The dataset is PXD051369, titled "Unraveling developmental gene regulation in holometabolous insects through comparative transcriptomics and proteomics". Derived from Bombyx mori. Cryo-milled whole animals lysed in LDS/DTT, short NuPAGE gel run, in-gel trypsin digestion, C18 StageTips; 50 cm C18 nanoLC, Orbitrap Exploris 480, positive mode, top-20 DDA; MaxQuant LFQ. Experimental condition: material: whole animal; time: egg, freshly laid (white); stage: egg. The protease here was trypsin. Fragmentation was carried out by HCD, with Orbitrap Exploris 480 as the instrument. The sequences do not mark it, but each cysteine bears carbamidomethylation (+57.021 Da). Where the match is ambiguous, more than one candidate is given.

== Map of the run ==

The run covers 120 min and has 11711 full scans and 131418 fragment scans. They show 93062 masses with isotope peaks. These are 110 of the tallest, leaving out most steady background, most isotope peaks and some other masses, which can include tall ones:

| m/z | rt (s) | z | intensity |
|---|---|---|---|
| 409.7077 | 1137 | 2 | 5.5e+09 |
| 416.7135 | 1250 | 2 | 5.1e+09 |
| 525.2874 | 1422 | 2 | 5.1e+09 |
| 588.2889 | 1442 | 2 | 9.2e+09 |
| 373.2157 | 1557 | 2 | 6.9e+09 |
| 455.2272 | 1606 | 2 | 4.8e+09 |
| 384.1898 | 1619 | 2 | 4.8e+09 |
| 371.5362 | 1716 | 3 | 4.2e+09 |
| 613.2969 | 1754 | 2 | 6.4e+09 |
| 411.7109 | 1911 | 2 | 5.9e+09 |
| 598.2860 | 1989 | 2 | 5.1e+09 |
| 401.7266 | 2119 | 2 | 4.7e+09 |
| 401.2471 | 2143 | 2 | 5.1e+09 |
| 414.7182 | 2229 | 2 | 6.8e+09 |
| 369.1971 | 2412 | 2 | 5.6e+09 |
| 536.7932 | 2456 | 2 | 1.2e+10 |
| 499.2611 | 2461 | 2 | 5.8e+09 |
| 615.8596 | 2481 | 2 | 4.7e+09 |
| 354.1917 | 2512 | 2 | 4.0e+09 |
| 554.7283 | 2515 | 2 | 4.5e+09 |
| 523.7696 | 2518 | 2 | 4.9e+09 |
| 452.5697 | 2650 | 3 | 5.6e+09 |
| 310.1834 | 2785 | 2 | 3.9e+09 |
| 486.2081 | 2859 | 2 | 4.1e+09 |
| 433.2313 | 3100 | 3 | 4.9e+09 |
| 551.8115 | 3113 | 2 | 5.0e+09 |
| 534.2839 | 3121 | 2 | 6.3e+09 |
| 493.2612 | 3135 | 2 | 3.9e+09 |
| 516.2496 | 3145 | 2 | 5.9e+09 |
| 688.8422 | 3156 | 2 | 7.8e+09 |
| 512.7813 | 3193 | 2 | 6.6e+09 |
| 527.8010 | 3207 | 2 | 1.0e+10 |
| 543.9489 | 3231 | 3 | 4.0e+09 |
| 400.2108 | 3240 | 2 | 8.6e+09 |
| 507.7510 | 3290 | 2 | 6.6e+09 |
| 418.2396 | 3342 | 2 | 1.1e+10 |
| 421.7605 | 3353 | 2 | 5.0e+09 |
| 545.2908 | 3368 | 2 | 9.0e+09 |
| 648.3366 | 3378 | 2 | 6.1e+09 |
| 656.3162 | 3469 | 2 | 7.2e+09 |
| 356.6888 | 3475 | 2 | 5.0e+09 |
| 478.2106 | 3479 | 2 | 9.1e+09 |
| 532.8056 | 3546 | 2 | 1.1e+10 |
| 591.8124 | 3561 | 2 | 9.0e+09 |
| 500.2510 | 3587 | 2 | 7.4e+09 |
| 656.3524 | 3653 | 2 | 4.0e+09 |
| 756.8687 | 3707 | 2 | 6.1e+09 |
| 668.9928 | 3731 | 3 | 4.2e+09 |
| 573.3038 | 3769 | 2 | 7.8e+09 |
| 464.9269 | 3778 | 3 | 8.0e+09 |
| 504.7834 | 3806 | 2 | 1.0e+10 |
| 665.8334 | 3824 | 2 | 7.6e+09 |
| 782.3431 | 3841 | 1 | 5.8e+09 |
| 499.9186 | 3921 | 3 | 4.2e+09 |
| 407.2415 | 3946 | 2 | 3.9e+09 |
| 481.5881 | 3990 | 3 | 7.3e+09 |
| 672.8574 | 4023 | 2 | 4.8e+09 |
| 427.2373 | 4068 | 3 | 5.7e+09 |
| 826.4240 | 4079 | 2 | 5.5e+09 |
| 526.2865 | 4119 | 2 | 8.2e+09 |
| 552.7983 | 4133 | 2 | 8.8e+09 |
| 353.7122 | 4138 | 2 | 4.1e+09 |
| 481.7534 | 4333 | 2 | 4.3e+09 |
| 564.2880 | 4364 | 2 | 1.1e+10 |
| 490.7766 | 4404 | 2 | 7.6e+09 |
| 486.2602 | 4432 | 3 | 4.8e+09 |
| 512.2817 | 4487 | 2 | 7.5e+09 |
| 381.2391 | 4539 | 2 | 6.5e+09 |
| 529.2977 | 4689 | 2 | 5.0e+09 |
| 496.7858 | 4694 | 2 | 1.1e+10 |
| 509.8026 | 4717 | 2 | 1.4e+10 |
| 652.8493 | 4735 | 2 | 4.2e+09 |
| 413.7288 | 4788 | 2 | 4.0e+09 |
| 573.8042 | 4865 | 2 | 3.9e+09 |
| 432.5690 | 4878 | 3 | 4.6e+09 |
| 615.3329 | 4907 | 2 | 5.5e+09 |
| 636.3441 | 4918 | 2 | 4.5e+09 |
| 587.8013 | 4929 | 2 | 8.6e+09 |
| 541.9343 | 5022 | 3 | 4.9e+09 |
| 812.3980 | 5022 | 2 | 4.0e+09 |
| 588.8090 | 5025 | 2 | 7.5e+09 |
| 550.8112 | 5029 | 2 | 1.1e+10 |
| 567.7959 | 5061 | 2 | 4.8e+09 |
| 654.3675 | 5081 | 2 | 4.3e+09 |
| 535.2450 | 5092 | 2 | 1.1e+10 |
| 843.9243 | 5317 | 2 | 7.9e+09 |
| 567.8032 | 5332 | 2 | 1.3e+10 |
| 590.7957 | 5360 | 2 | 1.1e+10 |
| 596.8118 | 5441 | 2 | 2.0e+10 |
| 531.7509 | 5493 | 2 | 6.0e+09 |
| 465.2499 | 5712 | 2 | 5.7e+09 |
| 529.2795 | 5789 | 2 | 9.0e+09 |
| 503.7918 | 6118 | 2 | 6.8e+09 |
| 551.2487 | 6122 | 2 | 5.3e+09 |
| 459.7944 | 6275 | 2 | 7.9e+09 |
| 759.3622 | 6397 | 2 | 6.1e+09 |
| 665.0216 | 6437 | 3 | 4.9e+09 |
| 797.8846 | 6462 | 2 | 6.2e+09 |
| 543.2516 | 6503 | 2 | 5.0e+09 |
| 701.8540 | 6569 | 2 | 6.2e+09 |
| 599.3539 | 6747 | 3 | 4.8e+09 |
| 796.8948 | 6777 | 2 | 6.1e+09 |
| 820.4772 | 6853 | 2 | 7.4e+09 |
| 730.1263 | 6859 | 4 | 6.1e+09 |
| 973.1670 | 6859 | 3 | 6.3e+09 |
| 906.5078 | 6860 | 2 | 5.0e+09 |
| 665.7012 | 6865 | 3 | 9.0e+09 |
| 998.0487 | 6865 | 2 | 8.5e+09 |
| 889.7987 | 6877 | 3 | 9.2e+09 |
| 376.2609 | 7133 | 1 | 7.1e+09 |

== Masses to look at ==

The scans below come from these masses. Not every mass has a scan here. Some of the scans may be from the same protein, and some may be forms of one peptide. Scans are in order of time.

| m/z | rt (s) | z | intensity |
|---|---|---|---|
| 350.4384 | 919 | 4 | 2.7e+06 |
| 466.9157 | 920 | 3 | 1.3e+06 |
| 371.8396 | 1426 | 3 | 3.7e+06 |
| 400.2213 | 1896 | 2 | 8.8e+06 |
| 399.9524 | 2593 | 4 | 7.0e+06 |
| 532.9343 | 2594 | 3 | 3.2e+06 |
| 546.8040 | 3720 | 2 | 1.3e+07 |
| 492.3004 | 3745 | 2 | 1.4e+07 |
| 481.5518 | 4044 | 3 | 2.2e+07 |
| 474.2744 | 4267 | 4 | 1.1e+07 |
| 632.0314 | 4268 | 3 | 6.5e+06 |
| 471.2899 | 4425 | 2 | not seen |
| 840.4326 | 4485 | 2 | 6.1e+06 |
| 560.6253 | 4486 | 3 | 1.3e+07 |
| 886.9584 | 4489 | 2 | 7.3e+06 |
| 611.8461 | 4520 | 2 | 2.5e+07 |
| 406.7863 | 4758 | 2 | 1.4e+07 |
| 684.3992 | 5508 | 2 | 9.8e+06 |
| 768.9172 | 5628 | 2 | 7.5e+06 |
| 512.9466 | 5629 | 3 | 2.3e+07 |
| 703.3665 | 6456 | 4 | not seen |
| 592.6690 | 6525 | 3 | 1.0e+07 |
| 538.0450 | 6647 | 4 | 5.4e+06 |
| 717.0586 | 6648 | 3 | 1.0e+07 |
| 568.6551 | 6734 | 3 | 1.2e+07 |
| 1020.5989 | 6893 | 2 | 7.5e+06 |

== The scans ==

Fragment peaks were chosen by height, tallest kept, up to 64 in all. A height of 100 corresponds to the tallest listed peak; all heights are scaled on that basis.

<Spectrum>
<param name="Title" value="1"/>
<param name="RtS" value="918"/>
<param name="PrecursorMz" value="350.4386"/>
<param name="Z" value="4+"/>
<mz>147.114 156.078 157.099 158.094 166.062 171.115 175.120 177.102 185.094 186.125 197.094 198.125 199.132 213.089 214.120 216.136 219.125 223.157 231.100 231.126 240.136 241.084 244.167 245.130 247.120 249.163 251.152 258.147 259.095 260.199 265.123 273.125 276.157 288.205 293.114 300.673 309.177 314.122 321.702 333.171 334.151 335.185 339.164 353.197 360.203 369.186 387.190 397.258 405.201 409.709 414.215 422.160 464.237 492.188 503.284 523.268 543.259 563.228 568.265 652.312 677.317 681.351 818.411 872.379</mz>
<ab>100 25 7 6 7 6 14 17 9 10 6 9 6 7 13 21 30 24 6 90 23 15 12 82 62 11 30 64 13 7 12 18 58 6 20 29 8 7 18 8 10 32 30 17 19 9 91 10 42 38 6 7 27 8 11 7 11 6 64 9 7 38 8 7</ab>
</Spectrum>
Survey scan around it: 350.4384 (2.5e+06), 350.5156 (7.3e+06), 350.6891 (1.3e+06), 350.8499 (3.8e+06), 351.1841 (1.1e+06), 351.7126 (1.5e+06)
Fragment ions: 147.11 -> y1 +K; 260.20 -> y2 +I; 397.26 -> y3 +H; 199.13 -> y3^2
Best candidate: LQEHNATAHHIK (confidence 0.85); alternatively anything else (confidence 0.15)
Source protein: TATA-binding protein interacting (TIP20) domain-containing protein (A0A8R2GDZ6)

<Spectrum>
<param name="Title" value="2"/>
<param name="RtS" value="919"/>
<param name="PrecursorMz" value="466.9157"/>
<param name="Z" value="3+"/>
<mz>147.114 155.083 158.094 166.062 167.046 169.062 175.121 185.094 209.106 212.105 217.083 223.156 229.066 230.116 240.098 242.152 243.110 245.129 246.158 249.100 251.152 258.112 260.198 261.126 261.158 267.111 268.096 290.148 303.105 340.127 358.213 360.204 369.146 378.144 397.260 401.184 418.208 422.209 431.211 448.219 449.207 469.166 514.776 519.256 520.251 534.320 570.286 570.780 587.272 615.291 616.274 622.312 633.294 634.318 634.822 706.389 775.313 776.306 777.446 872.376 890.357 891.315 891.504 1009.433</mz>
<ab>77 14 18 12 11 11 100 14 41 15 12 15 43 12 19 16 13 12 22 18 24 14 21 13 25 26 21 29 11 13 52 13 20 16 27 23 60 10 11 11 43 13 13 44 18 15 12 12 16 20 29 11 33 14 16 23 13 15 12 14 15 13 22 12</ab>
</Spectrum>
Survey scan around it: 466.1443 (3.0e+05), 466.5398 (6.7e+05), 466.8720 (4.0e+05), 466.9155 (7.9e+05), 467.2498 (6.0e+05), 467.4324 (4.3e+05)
The same neutral mass as scan 1, at another charge and at about the same time. Recurring here: scan 1's y1, y2 and y3.
Fragment ions: 147.11 -> y1 +K; 260.20 -> y2 +I; 397.26 -> y3 +H; 534.32 -> y4 +H; 777.45 -> y7 +ATA; 514.78 -> y9^2 +HN; 242.15 -> b2 +LQ; 570.29 -> y10-H2O^2; 570.78 -> y10-NH3^2; 634.32 -> y11-H2O^2; 634.82 -> y11-NH3^2
Best candidate: LQEHNATAHHIK (confidence 0.99)
Source protein: TATA-binding protein interacting (TIP20) domain-containing protein (A0A8R2GDZ6)

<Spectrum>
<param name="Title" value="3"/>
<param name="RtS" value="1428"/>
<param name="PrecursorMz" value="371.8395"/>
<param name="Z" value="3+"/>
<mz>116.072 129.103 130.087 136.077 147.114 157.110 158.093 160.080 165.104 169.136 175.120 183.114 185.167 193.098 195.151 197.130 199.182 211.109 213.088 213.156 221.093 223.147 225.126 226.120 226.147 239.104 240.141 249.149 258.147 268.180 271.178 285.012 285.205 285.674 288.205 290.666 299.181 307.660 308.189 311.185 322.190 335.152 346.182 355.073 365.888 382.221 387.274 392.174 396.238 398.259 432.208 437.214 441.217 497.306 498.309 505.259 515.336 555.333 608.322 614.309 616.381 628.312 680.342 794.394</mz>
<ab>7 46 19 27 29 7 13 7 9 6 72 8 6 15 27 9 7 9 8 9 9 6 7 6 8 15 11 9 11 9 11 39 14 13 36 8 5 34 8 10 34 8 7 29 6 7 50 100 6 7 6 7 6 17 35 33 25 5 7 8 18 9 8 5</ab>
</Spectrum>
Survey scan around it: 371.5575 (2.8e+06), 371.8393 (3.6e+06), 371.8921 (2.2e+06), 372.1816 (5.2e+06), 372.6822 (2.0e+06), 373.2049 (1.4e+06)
Fragment ions: 175.12 -> y1 +R; 322.19 -> y2 +F; 437.21 -> y3 +D; 680.34 -> y5 +DK; 794.39 -> y6 +N; 441.22 -> y7^2 +S; 157.11 -> y1-H2O; 158.09 -> y1-NH3; 432.21 -> y7-H2O^2
Best candidate: MTSNDKDFR (confidence 0.90)
Source protein: TATA-binding protein interacting (TIP20) domain-containing protein (A0A8R2GDZ6)

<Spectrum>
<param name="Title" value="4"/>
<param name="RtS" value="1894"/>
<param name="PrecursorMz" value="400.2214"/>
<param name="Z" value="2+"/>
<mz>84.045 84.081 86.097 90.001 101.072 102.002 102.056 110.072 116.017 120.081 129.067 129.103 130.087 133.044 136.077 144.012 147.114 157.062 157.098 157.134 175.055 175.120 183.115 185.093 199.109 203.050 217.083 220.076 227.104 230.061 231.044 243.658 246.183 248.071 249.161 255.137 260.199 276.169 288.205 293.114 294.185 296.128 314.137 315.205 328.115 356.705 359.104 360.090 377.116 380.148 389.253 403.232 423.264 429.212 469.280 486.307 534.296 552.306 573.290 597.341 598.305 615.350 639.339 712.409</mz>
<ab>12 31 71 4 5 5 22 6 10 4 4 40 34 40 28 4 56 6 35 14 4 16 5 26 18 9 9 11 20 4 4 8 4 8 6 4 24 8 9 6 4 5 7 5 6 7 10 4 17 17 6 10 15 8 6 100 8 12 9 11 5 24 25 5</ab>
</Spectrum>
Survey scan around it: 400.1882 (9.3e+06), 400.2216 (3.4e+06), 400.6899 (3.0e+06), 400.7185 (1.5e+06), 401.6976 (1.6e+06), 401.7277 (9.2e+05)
Fragment ions: 175.12 -> y1 +R; 276.17 -> y2 +T; 389.25 -> y3 +L; 486.31 -> y4 +P; 243.66 -> y4^2; 615.35 -> y5 +E; 712.41 -> y6 +P; 356.71 -> y6^2; 185.09 -> b2 +SP; 314.14 -> b3 +E; 469.28 -> y4-NH3; 597.34 -> y5-H2O; 296.13 -> b3-H2O; 157.10 -> a2; 84.05 -> imm. E-H2O; 86.10 -> imm. L/I; 102.06 -> imm. E
Best candidate: SPEPLTR (confidence 0.99)
Source protein: TATA-binding protein interacting (TIP20) domain-containing protein (A0A8R2GDZ6)

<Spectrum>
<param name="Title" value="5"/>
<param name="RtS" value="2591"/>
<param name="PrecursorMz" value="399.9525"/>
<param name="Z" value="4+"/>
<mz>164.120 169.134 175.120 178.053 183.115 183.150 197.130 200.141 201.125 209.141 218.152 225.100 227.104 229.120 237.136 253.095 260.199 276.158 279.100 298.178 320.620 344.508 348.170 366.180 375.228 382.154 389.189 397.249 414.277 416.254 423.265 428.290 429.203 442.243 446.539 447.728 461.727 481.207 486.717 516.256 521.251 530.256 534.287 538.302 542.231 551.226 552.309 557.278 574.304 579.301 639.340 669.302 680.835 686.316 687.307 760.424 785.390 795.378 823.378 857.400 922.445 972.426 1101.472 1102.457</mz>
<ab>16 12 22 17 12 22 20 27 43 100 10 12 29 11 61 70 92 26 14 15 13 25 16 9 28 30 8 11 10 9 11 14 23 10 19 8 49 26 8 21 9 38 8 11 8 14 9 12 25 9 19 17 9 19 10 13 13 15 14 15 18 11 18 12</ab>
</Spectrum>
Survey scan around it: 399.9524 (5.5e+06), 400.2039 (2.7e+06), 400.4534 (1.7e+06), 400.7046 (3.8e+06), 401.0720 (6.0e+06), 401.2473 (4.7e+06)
Fragment ions: 260.20 -> y2 +IK; 375.23 -> y3 +D; 680.84 -> y11^2; 237.14 -> b2 +HV; 366.18 -> b3 +E; 481.21 -> b4 +D; 922.45 -> b8; 461.73 -> b8^2; 530.26 -> b9^2 +H; 669.30 -> b11^2 +YD; 446.54 -> b11^3; 348.17 -> b3-H2O; 521.25 -> b9-H2O^2; 209.14 -> a2; 442.24 -> internal-DGLR
Best candidate: HVEDGLRDHYDIK (confidence 0.99)
Source protein: TATA-binding protein interacting (TIP20) domain-containing protein (A0A8R2GDZ6)

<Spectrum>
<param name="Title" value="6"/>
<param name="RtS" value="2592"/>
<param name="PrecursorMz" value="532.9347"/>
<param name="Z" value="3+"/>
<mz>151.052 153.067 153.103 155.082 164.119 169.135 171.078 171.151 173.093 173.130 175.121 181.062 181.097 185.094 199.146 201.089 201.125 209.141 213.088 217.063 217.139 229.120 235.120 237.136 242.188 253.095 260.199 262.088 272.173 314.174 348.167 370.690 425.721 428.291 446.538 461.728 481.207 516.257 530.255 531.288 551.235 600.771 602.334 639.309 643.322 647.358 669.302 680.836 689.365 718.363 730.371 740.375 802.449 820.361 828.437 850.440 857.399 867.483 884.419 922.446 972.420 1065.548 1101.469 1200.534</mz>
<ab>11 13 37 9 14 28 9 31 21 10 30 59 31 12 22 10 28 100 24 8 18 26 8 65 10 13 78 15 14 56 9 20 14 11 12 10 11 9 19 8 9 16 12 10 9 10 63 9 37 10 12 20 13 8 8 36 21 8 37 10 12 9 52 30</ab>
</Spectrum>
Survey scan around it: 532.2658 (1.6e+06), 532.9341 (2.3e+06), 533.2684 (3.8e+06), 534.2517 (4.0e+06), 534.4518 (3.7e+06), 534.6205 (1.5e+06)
Same neutral mass as scan 5, in a different charge state and at about the same time. Recurring here: that scan's b2, b4, b8, b8^2, b9^2, b11^2, y2 and y11^2.
Fragment ions: 260.20 -> y2 +IK; 680.84 -> y11^2; 730.37 -> y12^2 +V; 237.14 -> b2 +HV; 481.21 -> b4 +ED; 922.45 -> b8; 461.73 -> b8^2; 530.26 -> b9^2 +H; 669.30 -> b11^2 +YD; 242.19 -> y2-H2O; 348.17 -> b3-H2O; 209.14 -> a2
Best candidate: HVEDGLRDHYDIK (confidence 0.99)
Source protein: TATA-binding protein interacting (TIP20) domain-containing protein (A0A8R2GDZ6)

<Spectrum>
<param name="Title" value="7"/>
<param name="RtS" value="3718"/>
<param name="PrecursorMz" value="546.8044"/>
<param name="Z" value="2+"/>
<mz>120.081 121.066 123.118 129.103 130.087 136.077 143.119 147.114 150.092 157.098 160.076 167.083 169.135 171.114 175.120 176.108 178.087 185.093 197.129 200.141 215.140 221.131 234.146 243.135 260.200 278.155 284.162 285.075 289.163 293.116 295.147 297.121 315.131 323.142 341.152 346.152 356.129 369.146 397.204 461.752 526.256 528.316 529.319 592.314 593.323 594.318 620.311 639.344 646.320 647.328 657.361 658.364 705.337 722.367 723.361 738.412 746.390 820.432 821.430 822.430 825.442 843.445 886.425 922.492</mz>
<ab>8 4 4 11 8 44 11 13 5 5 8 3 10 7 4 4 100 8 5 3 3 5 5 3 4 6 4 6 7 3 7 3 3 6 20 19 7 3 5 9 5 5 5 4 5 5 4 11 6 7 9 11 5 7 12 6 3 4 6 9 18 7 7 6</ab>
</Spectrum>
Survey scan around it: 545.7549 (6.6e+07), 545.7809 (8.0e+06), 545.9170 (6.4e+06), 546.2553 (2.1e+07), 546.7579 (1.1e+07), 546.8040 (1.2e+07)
Fragment ions: 147.11 -> y1 +K; 234.15 -> y2 +S; 526.26 -> y4 +EY; 639.34 -> y5 +L; 738.41 -> y6 +V; 825.44 -> y7 +S; 922.49 -> y8 +P; 461.75 -> y8^2; 171.11 -> b2 +VA; 129.10 -> y1-H2O; 130.09 -> y1-NH3; 143.12 -> a2; 284.16 -> internal-PSV; 136.08 -> imm. Y
Best candidate: VAPSVLEYSK (confidence 0.99)
Source protein: TATA-binding protein interacting (TIP20) domain-containing protein (A0A8R2GDZ6)

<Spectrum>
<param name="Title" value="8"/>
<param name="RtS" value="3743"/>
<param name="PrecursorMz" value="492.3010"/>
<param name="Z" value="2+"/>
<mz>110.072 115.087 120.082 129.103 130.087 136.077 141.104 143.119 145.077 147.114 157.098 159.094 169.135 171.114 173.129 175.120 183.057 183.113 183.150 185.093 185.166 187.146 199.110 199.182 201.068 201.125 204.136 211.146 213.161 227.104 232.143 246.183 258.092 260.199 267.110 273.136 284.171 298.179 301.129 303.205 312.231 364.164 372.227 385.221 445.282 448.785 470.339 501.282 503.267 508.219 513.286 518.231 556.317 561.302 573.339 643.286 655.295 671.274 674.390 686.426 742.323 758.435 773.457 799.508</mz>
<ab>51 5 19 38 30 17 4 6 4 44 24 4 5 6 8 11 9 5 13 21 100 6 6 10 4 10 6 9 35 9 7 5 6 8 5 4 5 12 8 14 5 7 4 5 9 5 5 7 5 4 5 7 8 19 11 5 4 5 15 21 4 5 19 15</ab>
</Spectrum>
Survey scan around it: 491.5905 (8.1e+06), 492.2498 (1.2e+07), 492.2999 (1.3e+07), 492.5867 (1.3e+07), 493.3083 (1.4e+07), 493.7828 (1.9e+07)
Fragment ions: 147.11 -> y1 +K; 260.20 -> y2 +L; 445.28 -> y5 +GGA; 573.34 -> y6 +Q; 686.43 -> y7 +L; 799.51 -> y8 +L; 448.79 -> y9^2 +P; 185.09 -> b2 +SP; 298.18 -> b3 +L; 129.10 -> y1-H2O; 130.09 -> y1-NH3; 556.32 -> y6-NH3; 157.10 -> a2
Best candidate: SPLLQGGALK (confidence 0.99)
Source protein: TATA-binding protein interacting (TIP20) domain-containing protein (A0A8R2GDZ6)

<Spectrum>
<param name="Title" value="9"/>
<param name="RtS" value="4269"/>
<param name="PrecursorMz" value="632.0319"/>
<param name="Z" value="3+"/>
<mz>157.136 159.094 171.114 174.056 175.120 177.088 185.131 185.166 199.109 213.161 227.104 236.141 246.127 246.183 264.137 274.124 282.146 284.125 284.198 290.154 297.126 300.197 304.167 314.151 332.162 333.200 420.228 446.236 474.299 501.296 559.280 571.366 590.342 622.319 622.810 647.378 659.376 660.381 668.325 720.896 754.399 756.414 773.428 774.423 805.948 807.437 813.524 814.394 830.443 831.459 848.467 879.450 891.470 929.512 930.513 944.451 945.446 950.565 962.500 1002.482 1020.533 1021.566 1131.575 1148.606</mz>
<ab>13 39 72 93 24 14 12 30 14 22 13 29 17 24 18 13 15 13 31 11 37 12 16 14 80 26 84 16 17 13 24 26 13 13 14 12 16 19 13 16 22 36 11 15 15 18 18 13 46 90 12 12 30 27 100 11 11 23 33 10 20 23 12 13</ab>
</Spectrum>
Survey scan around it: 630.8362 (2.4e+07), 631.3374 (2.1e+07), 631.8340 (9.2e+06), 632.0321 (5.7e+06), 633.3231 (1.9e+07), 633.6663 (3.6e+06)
Fragment ions: 175.12 -> y1 +R; 474.30 -> y4 +SLV; 571.37 -> y5 +P; 950.57 -> y8 +HNK; 590.34 -> y11^2 +SAA; 720.90 -> y13^2 +FN; 756.41 -> y14^2 +A; 805.95 -> y15^2 +V; 171.11 -> b2 +VA; 284.20 -> b3 +L; 754.40 -> b15^2
Best candidate: VALVAFNSAAHNKPSLVR (confidence 0.99)
Source protein: TATA-binding protein interacting (TIP20) domain-containing protein (A0A8R2GDZ6)

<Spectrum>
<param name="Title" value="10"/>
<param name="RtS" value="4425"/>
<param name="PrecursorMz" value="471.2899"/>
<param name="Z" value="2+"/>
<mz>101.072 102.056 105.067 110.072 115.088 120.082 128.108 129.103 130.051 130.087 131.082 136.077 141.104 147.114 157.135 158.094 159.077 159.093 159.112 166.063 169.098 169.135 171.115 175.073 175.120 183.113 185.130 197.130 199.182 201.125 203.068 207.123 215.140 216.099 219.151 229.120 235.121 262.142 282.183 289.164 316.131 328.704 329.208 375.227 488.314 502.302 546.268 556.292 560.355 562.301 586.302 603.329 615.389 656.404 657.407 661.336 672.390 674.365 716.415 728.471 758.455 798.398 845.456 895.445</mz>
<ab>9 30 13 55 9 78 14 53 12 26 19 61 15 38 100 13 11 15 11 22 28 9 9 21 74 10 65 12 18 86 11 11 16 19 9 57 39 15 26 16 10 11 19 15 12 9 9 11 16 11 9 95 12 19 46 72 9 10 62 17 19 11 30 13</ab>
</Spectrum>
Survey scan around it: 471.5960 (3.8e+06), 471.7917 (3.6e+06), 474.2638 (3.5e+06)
Fragment ions: 147.11 -> y1 +K; 262.14 -> y2 +D; 375.23 -> y3 +L; 488.31 -> y4 +L; 656.40 -> y6 +PA; 328.70 -> y6^2; 185.13 -> b2 +AL; 129.10 -> y1-H2O; 130.09 -> y1-NH3; 157.14 -> a2
Best candidate: ALTPALLDK (confidence 0.99)
Source protein: TATA-binding protein interacting (TIP20) domain-containing protein (A0A8R2GDZ6)

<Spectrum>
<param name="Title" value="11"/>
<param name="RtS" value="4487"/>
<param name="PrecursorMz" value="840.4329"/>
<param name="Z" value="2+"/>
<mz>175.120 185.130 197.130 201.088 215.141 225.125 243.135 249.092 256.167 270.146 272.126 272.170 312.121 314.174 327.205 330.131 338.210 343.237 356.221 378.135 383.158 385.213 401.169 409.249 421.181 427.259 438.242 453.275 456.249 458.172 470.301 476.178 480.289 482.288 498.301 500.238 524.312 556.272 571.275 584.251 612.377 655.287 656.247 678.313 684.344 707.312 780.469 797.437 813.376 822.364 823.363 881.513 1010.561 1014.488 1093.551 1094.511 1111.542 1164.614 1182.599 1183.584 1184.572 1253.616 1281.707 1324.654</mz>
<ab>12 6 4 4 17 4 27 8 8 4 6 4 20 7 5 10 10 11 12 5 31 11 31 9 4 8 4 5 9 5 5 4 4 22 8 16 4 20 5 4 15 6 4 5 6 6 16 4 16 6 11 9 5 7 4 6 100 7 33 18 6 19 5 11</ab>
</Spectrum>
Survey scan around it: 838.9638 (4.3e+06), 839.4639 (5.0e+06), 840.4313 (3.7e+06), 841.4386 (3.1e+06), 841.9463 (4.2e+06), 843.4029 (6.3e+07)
Fragment ions: 175.12 -> y1 +R; 482.29 -> y4 +HVA; 684.34 -> y6 +SD; 797.44 -> y7 +L; 1014.49 -> y9 +GC; 1111.54 -> y10 +P; 556.27 -> y10^2; 1253.62 -> y12 +AA; 1324.65 -> y13 +A; 243.14 -> b2 +EL; 356.22 -> b3 +L; 427.26 -> b4 +A; 498.30 -> b5 +A; 1094.51 -> y10-NH3; 225.13 -> b2-H2O; 338.21 -> b3-H2O; 409.25 -> b4-H2O; 480.29 -> b5-H2O; 215.14 -> a2; 470.30 -> a5; 185.13 -> internal-LA; 256.17 -> internal-LAA; 327.21 -> internal-LAAA
Best candidate: ELLAAAPGCLSDHVAR (confidence 0.99)
Source protein: TATA-binding protein interacting (TIP20) domain-containing protein (A0A8R2GDZ6)

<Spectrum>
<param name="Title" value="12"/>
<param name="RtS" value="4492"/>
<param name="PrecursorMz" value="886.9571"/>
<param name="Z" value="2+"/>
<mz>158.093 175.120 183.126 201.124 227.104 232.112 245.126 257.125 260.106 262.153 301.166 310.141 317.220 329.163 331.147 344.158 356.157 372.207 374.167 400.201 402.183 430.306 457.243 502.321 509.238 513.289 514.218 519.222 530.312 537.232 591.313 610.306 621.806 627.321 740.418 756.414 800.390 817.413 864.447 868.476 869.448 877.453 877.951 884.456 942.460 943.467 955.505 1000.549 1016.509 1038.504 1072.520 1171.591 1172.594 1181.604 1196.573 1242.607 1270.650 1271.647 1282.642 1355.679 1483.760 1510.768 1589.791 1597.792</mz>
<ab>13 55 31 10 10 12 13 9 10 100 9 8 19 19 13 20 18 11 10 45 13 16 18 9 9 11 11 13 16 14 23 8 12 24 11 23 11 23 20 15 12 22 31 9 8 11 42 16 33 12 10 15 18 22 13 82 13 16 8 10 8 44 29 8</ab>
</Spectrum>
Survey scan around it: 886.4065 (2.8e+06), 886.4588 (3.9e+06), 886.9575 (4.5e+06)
Fragment ions: none
Best candidate: no confident match

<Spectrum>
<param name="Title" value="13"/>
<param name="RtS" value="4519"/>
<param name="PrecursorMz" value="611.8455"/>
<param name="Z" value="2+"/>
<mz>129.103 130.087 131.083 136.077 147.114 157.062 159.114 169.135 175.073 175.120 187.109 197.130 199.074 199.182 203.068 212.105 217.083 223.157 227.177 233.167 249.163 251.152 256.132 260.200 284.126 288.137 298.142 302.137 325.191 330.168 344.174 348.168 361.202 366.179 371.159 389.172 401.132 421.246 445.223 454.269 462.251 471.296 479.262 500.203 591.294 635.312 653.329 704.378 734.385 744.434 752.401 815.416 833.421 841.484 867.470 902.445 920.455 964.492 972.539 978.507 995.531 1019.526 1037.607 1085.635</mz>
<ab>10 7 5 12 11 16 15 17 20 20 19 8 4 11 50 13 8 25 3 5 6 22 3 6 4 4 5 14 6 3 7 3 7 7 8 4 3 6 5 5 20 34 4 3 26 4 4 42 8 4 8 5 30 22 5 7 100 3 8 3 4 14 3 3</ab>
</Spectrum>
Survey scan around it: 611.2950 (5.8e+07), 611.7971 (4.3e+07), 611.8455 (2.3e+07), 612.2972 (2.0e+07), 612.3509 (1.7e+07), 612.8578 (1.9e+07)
Fragment ions: 147.11 -> y1 +K; 260.20 -> y2 +L; 471.30 -> y4 +PN; 744.43 -> y7 +SSV; 972.54 -> y9 +DL; 1085.64 -> y10 +L; 251.15 -> b2 +HL; 366.18 -> b3 +D; 479.26 -> b4 +L; 653.33 -> b6 +SS; 752.40 -> b7 +V; 129.10 -> y1-H2O; 130.09 -> y1-NH3; 454.27 -> y4-NH3; 348.17 -> b3-H2O; 635.31 -> b6-H2O; 734.39 -> b7-H2O; 223.16 -> a2; 325.19 -> internal-PNL
Best candidate: HLDLSSVPNLK (confidence 0.99)
Source protein: TATA-binding protein interacting (TIP20) domain-containing protein (A0A8R2GDZ6)
Likely co-fragmented peptide: SDVSELETWR (2+, m/z 611.29): 175.12 -> y1; 203.07 -> b2; 302.14 -> b3; 361.20 -> y2; 389.17 -> b4; 462.25 -> y3; 591.29 -> y4; 704.38 -> y5; 833.42 -> y6; 920.46 -> y7; 1019.53 -> y8

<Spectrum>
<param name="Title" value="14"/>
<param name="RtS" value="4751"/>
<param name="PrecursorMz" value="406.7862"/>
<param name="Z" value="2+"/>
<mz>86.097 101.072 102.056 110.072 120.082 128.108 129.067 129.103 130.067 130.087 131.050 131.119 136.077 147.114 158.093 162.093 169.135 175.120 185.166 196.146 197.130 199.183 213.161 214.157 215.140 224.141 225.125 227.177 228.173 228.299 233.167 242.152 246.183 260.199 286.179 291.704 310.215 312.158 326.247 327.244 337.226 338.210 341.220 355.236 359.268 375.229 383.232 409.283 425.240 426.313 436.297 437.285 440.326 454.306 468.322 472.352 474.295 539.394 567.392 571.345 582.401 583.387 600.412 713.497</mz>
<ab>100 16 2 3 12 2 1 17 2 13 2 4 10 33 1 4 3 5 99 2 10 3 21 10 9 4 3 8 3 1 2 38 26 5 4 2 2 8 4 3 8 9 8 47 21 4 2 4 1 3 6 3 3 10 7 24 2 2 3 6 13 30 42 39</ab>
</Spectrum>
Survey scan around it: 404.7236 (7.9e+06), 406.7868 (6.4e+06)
Fragment ions: 147.11 -> y1 +K; 246.18 -> y2 +V; 359.27 -> y3 +L; 472.35 -> y4 +L; 600.41 -> y5 +Q; 713.50 -> y6 +L; 213.16 -> b2 +VL; 341.22 -> b3 +Q; 454.31 -> b4 +L; 567.39 -> b5 +L; 129.10 -> y1-H2O; 130.09 -> y1-NH3; 228.17 -> y2-H2O; 583.39 -> y5-NH3; 436.30 -> b4-H2O; 185.17 -> a2; 426.31 -> a4; 539.39 -> a5; 199.18 -> internal-LL-CO; 214.16 -> internal-LQ-CO; 227.18 -> internal-LL; 242.15 -> internal-LQ; 326.25 -> internal-LLV; 355.24 -> internal-LQL; 468.32 -> internal-LQLL; 86.10 -> imm. L/I; 101.07 -> imm. Q
Best candidate: VLQLLVK (confidence 0.90)
Source protein: TATA-binding protein interacting (TIP20) domain-containing protein (A0A8R2GDZ6)

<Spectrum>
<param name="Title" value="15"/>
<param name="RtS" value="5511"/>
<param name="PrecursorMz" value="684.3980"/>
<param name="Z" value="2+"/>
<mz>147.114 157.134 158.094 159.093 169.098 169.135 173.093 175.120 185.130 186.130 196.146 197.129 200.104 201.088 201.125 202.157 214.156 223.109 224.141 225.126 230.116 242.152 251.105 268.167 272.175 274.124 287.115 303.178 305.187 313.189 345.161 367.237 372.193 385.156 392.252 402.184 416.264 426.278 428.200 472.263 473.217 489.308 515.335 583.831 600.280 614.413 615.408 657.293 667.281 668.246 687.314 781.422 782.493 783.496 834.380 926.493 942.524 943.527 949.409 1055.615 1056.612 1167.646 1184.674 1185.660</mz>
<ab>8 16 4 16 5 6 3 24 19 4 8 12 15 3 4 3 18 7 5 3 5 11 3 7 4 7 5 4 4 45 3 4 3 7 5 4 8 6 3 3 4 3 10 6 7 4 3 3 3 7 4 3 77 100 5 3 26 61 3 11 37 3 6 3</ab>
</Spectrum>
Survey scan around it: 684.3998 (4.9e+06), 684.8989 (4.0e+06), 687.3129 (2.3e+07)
Fragment ions: 175.12 -> y1 +R; 303.18 -> y2 +Q; 416.26 -> y3 +L; 515.34 -> y4 +V; 782.49 -> y7 +PAV; 942.52 -> y8 +C; 1055.62 -> y9 +L; 185.13 -> b2 +LA; 313.19 -> b3 +Q; 426.28 -> b4 +L; 158.09 -> y1-NH3; 583.83 -> y10-NH3^2; 157.13 -> a2; 268.17 -> internal-PAV; 367.24 -> internal-PAVV; 402.18 -> internal-QLC; 428.20 -> internal-CPAV; 473.22 -> internal-AQLC
Best candidate: LAQLCPAVVLQR (confidence 0.99)
Source protein: TATA-binding protein interacting (TIP20) domain-containing protein (A0A8R2GDZ6)

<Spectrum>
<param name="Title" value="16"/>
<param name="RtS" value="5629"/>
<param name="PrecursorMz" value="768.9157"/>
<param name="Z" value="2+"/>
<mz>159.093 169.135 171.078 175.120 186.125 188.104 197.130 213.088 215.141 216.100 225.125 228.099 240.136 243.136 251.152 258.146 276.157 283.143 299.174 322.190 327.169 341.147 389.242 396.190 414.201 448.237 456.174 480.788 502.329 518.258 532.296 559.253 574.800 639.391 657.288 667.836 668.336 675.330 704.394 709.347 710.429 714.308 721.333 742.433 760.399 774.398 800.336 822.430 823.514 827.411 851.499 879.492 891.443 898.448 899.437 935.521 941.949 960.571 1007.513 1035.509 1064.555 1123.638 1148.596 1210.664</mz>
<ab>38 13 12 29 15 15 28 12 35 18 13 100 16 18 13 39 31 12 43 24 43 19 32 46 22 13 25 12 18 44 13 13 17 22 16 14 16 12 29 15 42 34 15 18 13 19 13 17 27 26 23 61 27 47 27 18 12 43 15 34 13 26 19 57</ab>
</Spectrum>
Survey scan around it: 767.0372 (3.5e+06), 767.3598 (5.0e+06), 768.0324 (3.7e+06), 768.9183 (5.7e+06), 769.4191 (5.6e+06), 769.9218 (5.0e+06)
Fragment ions: 276.16 -> y2 +EK; 389.24 -> y3 +L; 502.33 -> y4 +L; 639.39 -> y5 +H; 710.43 -> y6 +A; 823.51 -> y7 +I; 960.57 -> y8 +H; 480.79 -> y8^2; 1123.64 -> y9 +Y; 1210.66 -> y10 +S; 228.10 -> b2 +[Acetyl]-AN; 327.17 -> b3 +V; 414.20 -> b4 +S; 827.41 -> b7 +YHI; 898.45 -> b8 +A; 1035.51 -> b9 +H; 518.26 -> b9^2; 1148.60 -> b10 +L; 574.80 -> b10^2; 258.15 -> y2-H2O; 396.19 -> b4-H2O; 559.25 -> b5-H2O; 299.17 -> a3; 1007.51 -> a9; 760.40 -> parent-NH3^2; 215.14 -> internal-LE-CO; 225.13 -> internal-LE-H2O; 243.14 -> internal-LE; 251.15 -> internal-HI; 322.19 -> internal-HIA
Best candidate: [Acetyl]-ANVSYHIAHLLEK (confidence 0.99)
Source protein: TATA-binding protein interacting (TIP20) domain-containing protein (A0A8R2GDZ6)

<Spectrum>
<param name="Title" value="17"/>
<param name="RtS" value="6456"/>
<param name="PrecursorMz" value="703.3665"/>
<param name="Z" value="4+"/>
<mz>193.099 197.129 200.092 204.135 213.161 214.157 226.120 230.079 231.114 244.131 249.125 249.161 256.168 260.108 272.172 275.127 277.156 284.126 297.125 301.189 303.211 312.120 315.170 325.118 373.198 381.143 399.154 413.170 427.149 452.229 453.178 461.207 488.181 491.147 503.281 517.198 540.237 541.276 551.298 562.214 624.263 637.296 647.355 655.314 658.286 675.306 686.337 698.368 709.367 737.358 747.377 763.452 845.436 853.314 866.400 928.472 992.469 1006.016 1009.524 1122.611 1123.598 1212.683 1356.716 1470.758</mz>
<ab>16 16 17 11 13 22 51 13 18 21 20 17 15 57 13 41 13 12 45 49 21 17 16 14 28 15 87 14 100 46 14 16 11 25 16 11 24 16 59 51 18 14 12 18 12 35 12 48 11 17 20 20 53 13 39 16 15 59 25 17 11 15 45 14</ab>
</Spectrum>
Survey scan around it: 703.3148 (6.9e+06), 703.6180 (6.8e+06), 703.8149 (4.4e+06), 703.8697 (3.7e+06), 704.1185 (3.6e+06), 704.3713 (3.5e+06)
Fragment ions: 763.45 -> y6; 1009.52 -> y8 +MD; 1122.61 -> y9 +L; 1356.72 -> y11 +PH; 1470.76 -> y12 +N; 1006.02 -> y17^2; 244.13 -> b3 +ATA; 315.17 -> b4 +A; 226.12 -> b3-H2O; 541.28 -> b6-H2O
Best candidate: ATAALMQIPEADKNPHLMDFVTQIR (confidence 0.90)
Source protein: TATA-binding protein interacting (TIP20) domain-containing protein (A0A8R2GDZ6)

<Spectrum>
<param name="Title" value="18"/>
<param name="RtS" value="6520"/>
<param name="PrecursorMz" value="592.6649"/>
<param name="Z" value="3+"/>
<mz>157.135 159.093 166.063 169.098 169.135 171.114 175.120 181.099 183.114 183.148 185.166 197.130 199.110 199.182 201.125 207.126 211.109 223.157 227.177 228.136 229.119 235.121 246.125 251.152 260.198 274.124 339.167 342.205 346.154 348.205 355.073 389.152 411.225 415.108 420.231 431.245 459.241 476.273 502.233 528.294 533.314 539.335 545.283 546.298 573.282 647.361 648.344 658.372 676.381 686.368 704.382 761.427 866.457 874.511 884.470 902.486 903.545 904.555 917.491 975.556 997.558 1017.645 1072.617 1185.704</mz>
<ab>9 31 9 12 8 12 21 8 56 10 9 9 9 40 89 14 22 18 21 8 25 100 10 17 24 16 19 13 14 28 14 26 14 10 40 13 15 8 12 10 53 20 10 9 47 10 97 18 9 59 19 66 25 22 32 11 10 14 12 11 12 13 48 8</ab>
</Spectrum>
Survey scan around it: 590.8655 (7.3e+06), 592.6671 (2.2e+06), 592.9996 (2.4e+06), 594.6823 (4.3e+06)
Fragment ions: 260.20 -> y2 +LK; 420.23 -> y3 +C; 533.31 -> y4 +L; 648.34 -> y5 +D; 761.43 -> y6 +I; 874.51 -> y7 +I; 975.56 -> y8 +T; 1072.62 -> y9 +P; 1185.70 -> y10 +I; 229.12 -> b2 +EV; 704.38 -> b6; 902.49 -> b8 +PT; 528.29 -> y9-NH3^2; 211.11 -> b2-H2O; 339.17 -> b3-H2O; 573.28 -> b5-H2O; 686.37 -> b6-H2O; 884.47 -> b8-H2O; 997.56 -> b9-H2O; 201.13 -> a2; 676.38 -> a6; 171.11 -> internal-PT-CO; 181.10 -> internal-PT-H2O; 199.11 -> internal-PT; 199.18 -> internal-II-CO; 207.13 -> internal-PH-CO; 223.16 -> internal-HI-CO; 227.18 -> internal-II; 228.14 -> internal-VQ; 235.12 -> internal-PH; 251.15 -> internal-HI; 274.12 -> internal-LC; 342.21 -> internal-IID; 348.21 -> internal-PHI; 389.15 -> internal-DLC
Best candidate: EVQPHIPTIIDLCLK (confidence 0.99)
Source protein: TATA-binding protein interacting (TIP20) domain-containing protein (A0A8R2GDZ6)

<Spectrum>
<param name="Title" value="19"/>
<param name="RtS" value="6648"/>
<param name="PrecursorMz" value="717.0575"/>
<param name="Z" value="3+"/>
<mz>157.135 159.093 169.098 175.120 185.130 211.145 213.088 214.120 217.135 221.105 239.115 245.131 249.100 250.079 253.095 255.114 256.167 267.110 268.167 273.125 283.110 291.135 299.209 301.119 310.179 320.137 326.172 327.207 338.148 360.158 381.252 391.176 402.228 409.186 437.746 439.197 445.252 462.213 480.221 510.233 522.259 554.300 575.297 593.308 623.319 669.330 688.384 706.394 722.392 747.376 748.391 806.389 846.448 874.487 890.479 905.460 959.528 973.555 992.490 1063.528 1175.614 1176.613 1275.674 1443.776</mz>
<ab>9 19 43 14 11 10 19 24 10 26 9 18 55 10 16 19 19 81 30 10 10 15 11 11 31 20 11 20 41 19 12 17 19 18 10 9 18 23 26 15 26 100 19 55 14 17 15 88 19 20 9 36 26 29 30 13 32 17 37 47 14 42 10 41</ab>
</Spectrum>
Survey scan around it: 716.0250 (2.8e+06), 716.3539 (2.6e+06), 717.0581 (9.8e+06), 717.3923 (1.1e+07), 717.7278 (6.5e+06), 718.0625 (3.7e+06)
Fragment ions: 310.18 -> y2 +YK; 554.30 -> y4 +PF; 669.33 -> y5 +D; 806.39 -> y6 +H; 905.46 -> y7 +V; 992.49 -> y8 +S; 1063.53 -> y9 +A; 1176.61 -> y10 +L; 1275.67 -> y11 +V; 1443.78 -> y13 +PA; 722.39 -> y13^2; 267.11 -> b2 +EH; 338.15 -> b3 +A; 409.19 -> b4 +A; 480.22 -> b5 +A; 593.31 -> b6 +L; 706.39 -> b7 +L; 402.23 -> b8^2 +P; 874.49 -> b9 +A; 437.75 -> b9^2; 973.56 -> b10 +V; 249.10 -> b2-H2O; 320.14 -> b3-H2O; 391.18 -> b4-H2O; 462.21 -> b5-H2O; 575.30 -> b6-H2O; 688.38 -> b7-H2O; 239.12 -> a2; 157.14 -> internal-AL-CO; 169.10 -> internal-PA; 185.13 -> internal-AL; 211.15 -> internal-LP; 213.09 -> internal-DP; 214.12 -> internal-AAA; 217.14 -> internal-PF-CO; 245.13 -> internal-PF; 253.10 -> internal-HD; 256.17 -> internal-AAL; 268.17 -> internal-PAV; 327.21 -> internal-AAAL; 360.16 -> internal-DPF; 381.25 -> internal-LPAV; 439.20 -> internal-SVHD
Best candidate: EHAAALLPAVLASVHDPFYK (confidence 0.99)
Source protein: TATA-binding protein interacting (TIP20) domain-containing protein (A0A8R2GDZ6)

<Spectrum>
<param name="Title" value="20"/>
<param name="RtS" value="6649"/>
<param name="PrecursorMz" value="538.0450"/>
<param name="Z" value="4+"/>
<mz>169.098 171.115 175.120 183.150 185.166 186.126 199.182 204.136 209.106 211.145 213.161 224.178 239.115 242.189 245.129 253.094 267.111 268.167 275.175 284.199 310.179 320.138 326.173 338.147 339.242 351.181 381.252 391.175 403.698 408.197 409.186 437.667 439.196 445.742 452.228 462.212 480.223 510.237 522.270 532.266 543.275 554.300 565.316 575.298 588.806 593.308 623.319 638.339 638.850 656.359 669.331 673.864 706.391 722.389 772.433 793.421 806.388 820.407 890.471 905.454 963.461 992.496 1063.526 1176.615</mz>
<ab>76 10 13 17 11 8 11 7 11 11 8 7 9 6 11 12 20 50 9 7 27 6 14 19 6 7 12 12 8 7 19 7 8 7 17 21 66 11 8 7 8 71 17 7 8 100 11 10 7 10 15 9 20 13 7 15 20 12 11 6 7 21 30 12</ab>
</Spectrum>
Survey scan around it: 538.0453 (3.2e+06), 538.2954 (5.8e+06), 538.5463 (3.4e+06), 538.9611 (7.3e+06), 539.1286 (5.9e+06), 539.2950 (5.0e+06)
Same neutral mass as scan 19, in a different charge state and at about the same time. Recurring here: scan 19's y4, y5, y6, y7, y8, y9, y10 and y13^2.
Fragment ions: 310.18 -> y2 +YK; 554.30 -> y4 +PF; 669.33 -> y5 +D; 806.39 -> y6 +H; 403.70 -> y6^2; 905.45 -> y7 +V; 992.50 -> y8 +S; 1063.53 -> y9 +A; 532.27 -> y9^2; 1176.62 -> y10 +L; 588.81 -> y10^2; 638.34 -> y11^2 +V; 673.86 -> y12^2 +A; 722.39 -> y13^2 +P; 267.11 -> b2 +EH; 338.15 -> b3 +A; 409.19 -> b4 +A; 480.22 -> b5 +A; 593.31 -> b6 +L; 706.39 -> b7 +L; 320.14 -> b3-H2O; 391.18 -> b4-H2O; 462.21 -> b5-H2O; 575.30 -> b6-H2O; 239.12 -> a2; 452.23 -> a5; 565.32 -> a6; 169.10 -> internal-PA; 171.12 -> internal-AV; 183.15 -> internal-LP-CO; 185.17 -> internal-VL-CO; 209.11 -> internal-HA; 211.15 -> internal-LP; 213.16 -> internal-VL; 245.13 -> internal-PF; 253.09 -> internal-HD; 268.17 -> internal-PAV; 284.20 -> internal-AVL; 351.18 -> internal-HAAA; 381.25 -> internal-LPAV; 408.20 -> internal-PFY; 439.20 -> internal-SVHD
Best candidate: EHAAALLPAVLASVHDPFYK (confidence 0.99)
Source protein: TATA-binding protein interacting (TIP20) domain-containing protein (A0A8R2GDZ6)
Likely co-fragmented peptide: KLPLDEFVTHNVPLKEINEAFHLMHAGK (6+, m/z 538.79): 204.14 -> y2; 242.19 -> b2; 275.18 -> y3; 339.24 -> b3; 543.28 -> y5; 656.36 -> y6; 793.42 -> y7

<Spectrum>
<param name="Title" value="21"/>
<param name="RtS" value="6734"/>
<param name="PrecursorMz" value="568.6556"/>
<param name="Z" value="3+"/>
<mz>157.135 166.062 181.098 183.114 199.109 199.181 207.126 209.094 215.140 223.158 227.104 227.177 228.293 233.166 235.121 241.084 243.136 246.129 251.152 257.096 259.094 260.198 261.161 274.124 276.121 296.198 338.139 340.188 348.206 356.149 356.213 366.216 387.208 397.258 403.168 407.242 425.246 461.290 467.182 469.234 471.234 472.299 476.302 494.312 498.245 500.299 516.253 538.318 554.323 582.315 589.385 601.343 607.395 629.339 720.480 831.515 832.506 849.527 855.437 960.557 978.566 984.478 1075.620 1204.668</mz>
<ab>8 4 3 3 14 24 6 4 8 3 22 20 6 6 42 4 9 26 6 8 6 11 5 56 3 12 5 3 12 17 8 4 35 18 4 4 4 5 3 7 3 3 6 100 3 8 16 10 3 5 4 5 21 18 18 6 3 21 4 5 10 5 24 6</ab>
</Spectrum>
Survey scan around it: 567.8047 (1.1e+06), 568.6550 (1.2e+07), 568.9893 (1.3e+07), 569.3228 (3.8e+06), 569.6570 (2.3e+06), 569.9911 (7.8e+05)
Fragment ions: 260.20 -> y2 +LK; 397.26 -> y3 +H; 494.31 -> y4 +P; 607.40 -> y5 +L; 720.48 -> y6 +L; 849.53 -> y7 +E; 978.57 -> y8 +E; 1075.62 -> y9 +P; 538.32 -> y9^2; 1204.67 -> y10 +E; 274.12 -> b2 +LC; 387.21 -> b3 +L; 500.30 -> b4 +L; 629.34 -> b5 +E; 855.44 -> b7 +PE; 984.48 -> b8 +E; 476.30 -> y4-H2O; 831.52 -> y7-H2O; 832.51 -> y7-NH3; 960.56 -> y8-H2O; 246.13 -> a2; 472.30 -> a4; 601.34 -> a5; 199.11 -> internal-EP-CO; 199.18 -> internal-LL-CO; 207.13 -> internal-PH-CO; 209.09 -> internal-EP-H2O; 215.14 -> internal-LE-CO; 223.16 -> internal-HL-CO; 227.10 -> internal-EP; 227.18 -> internal-LL; 235.12 -> internal-PH; 241.08 -> internal-EE-H2O; 243.14 -> internal-LE; 251.15 -> internal-HL; 259.09 -> internal-EE; 338.14 -> internal-EPE-H2O; 340.19 -> internal-LEP; 348.21 -> internal-LPH; 356.15 -> internal-EPE; 461.29 -> internal-LLPH; 469.23 -> internal-LEPE; 516.25 -> internal-CLLE; 582.32 -> internal-PEELL
Best candidate: LCLLEPEELLPHLK (confidence 0.99)
Source protein: TATA-binding protein interacting (TIP20) domain-containing protein (A0A8R2GDZ6)

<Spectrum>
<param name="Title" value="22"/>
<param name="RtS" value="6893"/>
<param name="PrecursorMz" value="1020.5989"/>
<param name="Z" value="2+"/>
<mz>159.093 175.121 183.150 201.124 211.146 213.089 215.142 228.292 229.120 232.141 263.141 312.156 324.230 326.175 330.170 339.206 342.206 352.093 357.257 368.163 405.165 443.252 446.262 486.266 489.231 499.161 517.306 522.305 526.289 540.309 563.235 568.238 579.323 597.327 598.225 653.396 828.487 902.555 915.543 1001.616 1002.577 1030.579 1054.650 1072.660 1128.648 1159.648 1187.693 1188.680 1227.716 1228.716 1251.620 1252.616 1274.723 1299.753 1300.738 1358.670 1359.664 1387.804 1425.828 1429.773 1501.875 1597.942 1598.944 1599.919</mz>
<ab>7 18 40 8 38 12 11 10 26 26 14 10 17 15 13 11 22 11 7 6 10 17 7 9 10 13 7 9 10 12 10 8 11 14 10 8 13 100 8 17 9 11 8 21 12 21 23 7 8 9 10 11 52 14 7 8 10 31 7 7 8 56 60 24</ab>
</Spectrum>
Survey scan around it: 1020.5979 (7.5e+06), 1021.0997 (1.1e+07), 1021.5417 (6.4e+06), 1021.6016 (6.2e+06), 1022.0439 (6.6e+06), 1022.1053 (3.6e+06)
Fragment ions: 175.12 -> y1 +R; 522.31 -> y4 +SFL; 579.32 -> y5 +G; 902.56 -> y8 +PIL; 1001.62 -> y9 +V; 1072.66 -> y10 +A; 1187.69 -> y11 +D; 1274.72 -> y12 +S; 1387.80 -> y13 +L; 1597.94 -> y15 +PI; 229.12 -> b2 +ID; 342.21 -> b3 +L; 443.25 -> b4 +T; 540.31 -> b5 +P; 653.40 -> b6 +I; 1054.65 -> y10-H2O; 201.12 -> a2; 183.15 -> internal-PI-CO; 211.15 -> internal-PI; 215.14 -> internal-LT; 312.16 -> internal-DLT-H2O; 324.23 -> internal-PIL; 330.17 -> internal-DLT; 526.29 -> internal-PILSD; 597.33 -> internal-PILSDA; 1598.94 -> y15 M+1
Best candidate: IDLTPILSDAVPILGSFLR (confidence 0.99)
Source protein: TATA-binding protein interacting (TIP20) domain-containing protein (A0A8R2GDZ6)

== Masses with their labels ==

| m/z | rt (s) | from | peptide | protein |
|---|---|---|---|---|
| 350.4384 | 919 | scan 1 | LQEHNATAHHIK | TATA-binding protein interacting (TIP20) domain-containing protein (A0A8R2GDZ6) |
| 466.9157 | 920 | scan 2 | LQEHNATAHHIK | TATA-binding protein interacting (TIP20) domain-containing protein (A0A8R2GDZ6) |
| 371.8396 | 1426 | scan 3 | MTSNDKDFR | TATA-binding protein interacting (TIP20) domain-containing protein (A0A8R2GDZ6) |
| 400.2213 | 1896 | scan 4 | SPEPLTR | TATA-binding protein interacting (TIP20) domain-containing protein (A0A8R2GDZ6) |
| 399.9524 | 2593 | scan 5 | HVEDGLRDHYDIK | TATA-binding protein interacting (TIP20) domain-containing protein (A0A8R2GDZ6) |
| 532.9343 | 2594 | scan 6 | HVEDGLRDHYDIK | TATA-binding protein interacting (TIP20) domain-containing protein (A0A8R2GDZ6) |
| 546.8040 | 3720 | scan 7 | VAPSVLEYSK | TATA-binding protein interacting (TIP20) domain-containing protein (A0A8R2GDZ6) |
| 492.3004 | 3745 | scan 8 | SPLLQGGALK | TATA-binding protein interacting (TIP20) domain-containing protein (A0A8R2GDZ6) |
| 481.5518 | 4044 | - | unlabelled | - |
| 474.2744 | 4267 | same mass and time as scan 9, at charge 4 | VALVAFNSAAHNKPSLVR | TATA-binding protein interacting (TIP20) domain-containing protein (A0A8R2GDZ6) |
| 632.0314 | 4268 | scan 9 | VALVAFNSAAHNKPSLVR | TATA-binding protein interacting (TIP20) domain-containing protein (A0A8R2GDZ6) |
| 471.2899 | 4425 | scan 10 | ALTPALLDK | TATA-binding protein interacting (TIP20) domain-containing protein (A0A8R2GDZ6) |
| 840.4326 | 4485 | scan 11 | ELLAAAPGCLSDHVAR | TATA-binding protein interacting (TIP20) domain-containing protein (A0A8R2GDZ6) |
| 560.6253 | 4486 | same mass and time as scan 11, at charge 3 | ELLAAAPGCLSDHVAR | TATA-binding protein interacting (TIP20) domain-containing protein (A0A8R2GDZ6) |
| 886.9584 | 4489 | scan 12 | unlabelled | - |
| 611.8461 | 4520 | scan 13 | HLDLSSVPNLK | TATA-binding protein interacting (TIP20) domain-containing protein (A0A8R2GDZ6) |
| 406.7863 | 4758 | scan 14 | VLQLLVK | TATA-binding protein interacting (TIP20) domain-containing protein (A0A8R2GDZ6) |
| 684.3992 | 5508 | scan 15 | LAQLCPAVVLQR | TATA-binding protein interacting (TIP20) domain-containing protein (A0A8R2GDZ6) |
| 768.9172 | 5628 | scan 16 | [Acetyl]-ANVSYHIAHLLEK | TATA-binding protein interacting (TIP20) domain-containing protein (A0A8R2GDZ6) |
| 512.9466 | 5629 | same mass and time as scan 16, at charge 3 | [Acetyl]-ANVSYHIAHLLEK | TATA-binding protein interacting (TIP20) domain-containing protein (A0A8R2GDZ6) |
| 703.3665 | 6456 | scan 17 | ATAALMQIPEADKNPHLMDFVTQIR | TATA-binding protein interacting (TIP20) domain-containing protein (A0A8R2GDZ6) |
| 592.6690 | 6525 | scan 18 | EVQPHIPTIIDLCLK | TATA-binding protein interacting (TIP20) domain-containing protein (A0A8R2GDZ6) |
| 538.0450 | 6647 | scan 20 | EHAAALLPAVLASVHDPFYK | TATA-binding protein interacting (TIP20) domain-containing protein (A0A8R2GDZ6) |
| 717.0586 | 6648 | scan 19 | EHAAALLPAVLASVHDPFYK | TATA-binding protein interacting (TIP20) domain-containing protein (A0A8R2GDZ6) |
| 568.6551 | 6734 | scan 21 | LCLLEPEELLPHLK | TATA-binding protein interacting (TIP20) domain-containing protein (A0A8R2GDZ6) |
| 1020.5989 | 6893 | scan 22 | IDLTPILSDAVPILGSFLR | TATA-binding protein interacting (TIP20) domain-containing protein (A0A8R2GDZ6) |

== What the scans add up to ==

- Scans 1, 2, 3, 4, 5, 6, 7, 8, 9, 10, 11, 13, 14, 15, 16, 17, 18, 19, 20, 21 and 22: 18 peptides of TATA-binding protein interacting (TIP20) domain-containing protein (A0A8R2GDZ6). These scans cover residues 2-23, 254-263, 287-301, 461-476, 480-488, 515-534, 542-548, 655-673, 758-767, 800-811, 865-875, 980-993, 998-1004, 1047-1064, 1130-1142, 1152-1163 and 1201-1225 of its 1255 residues.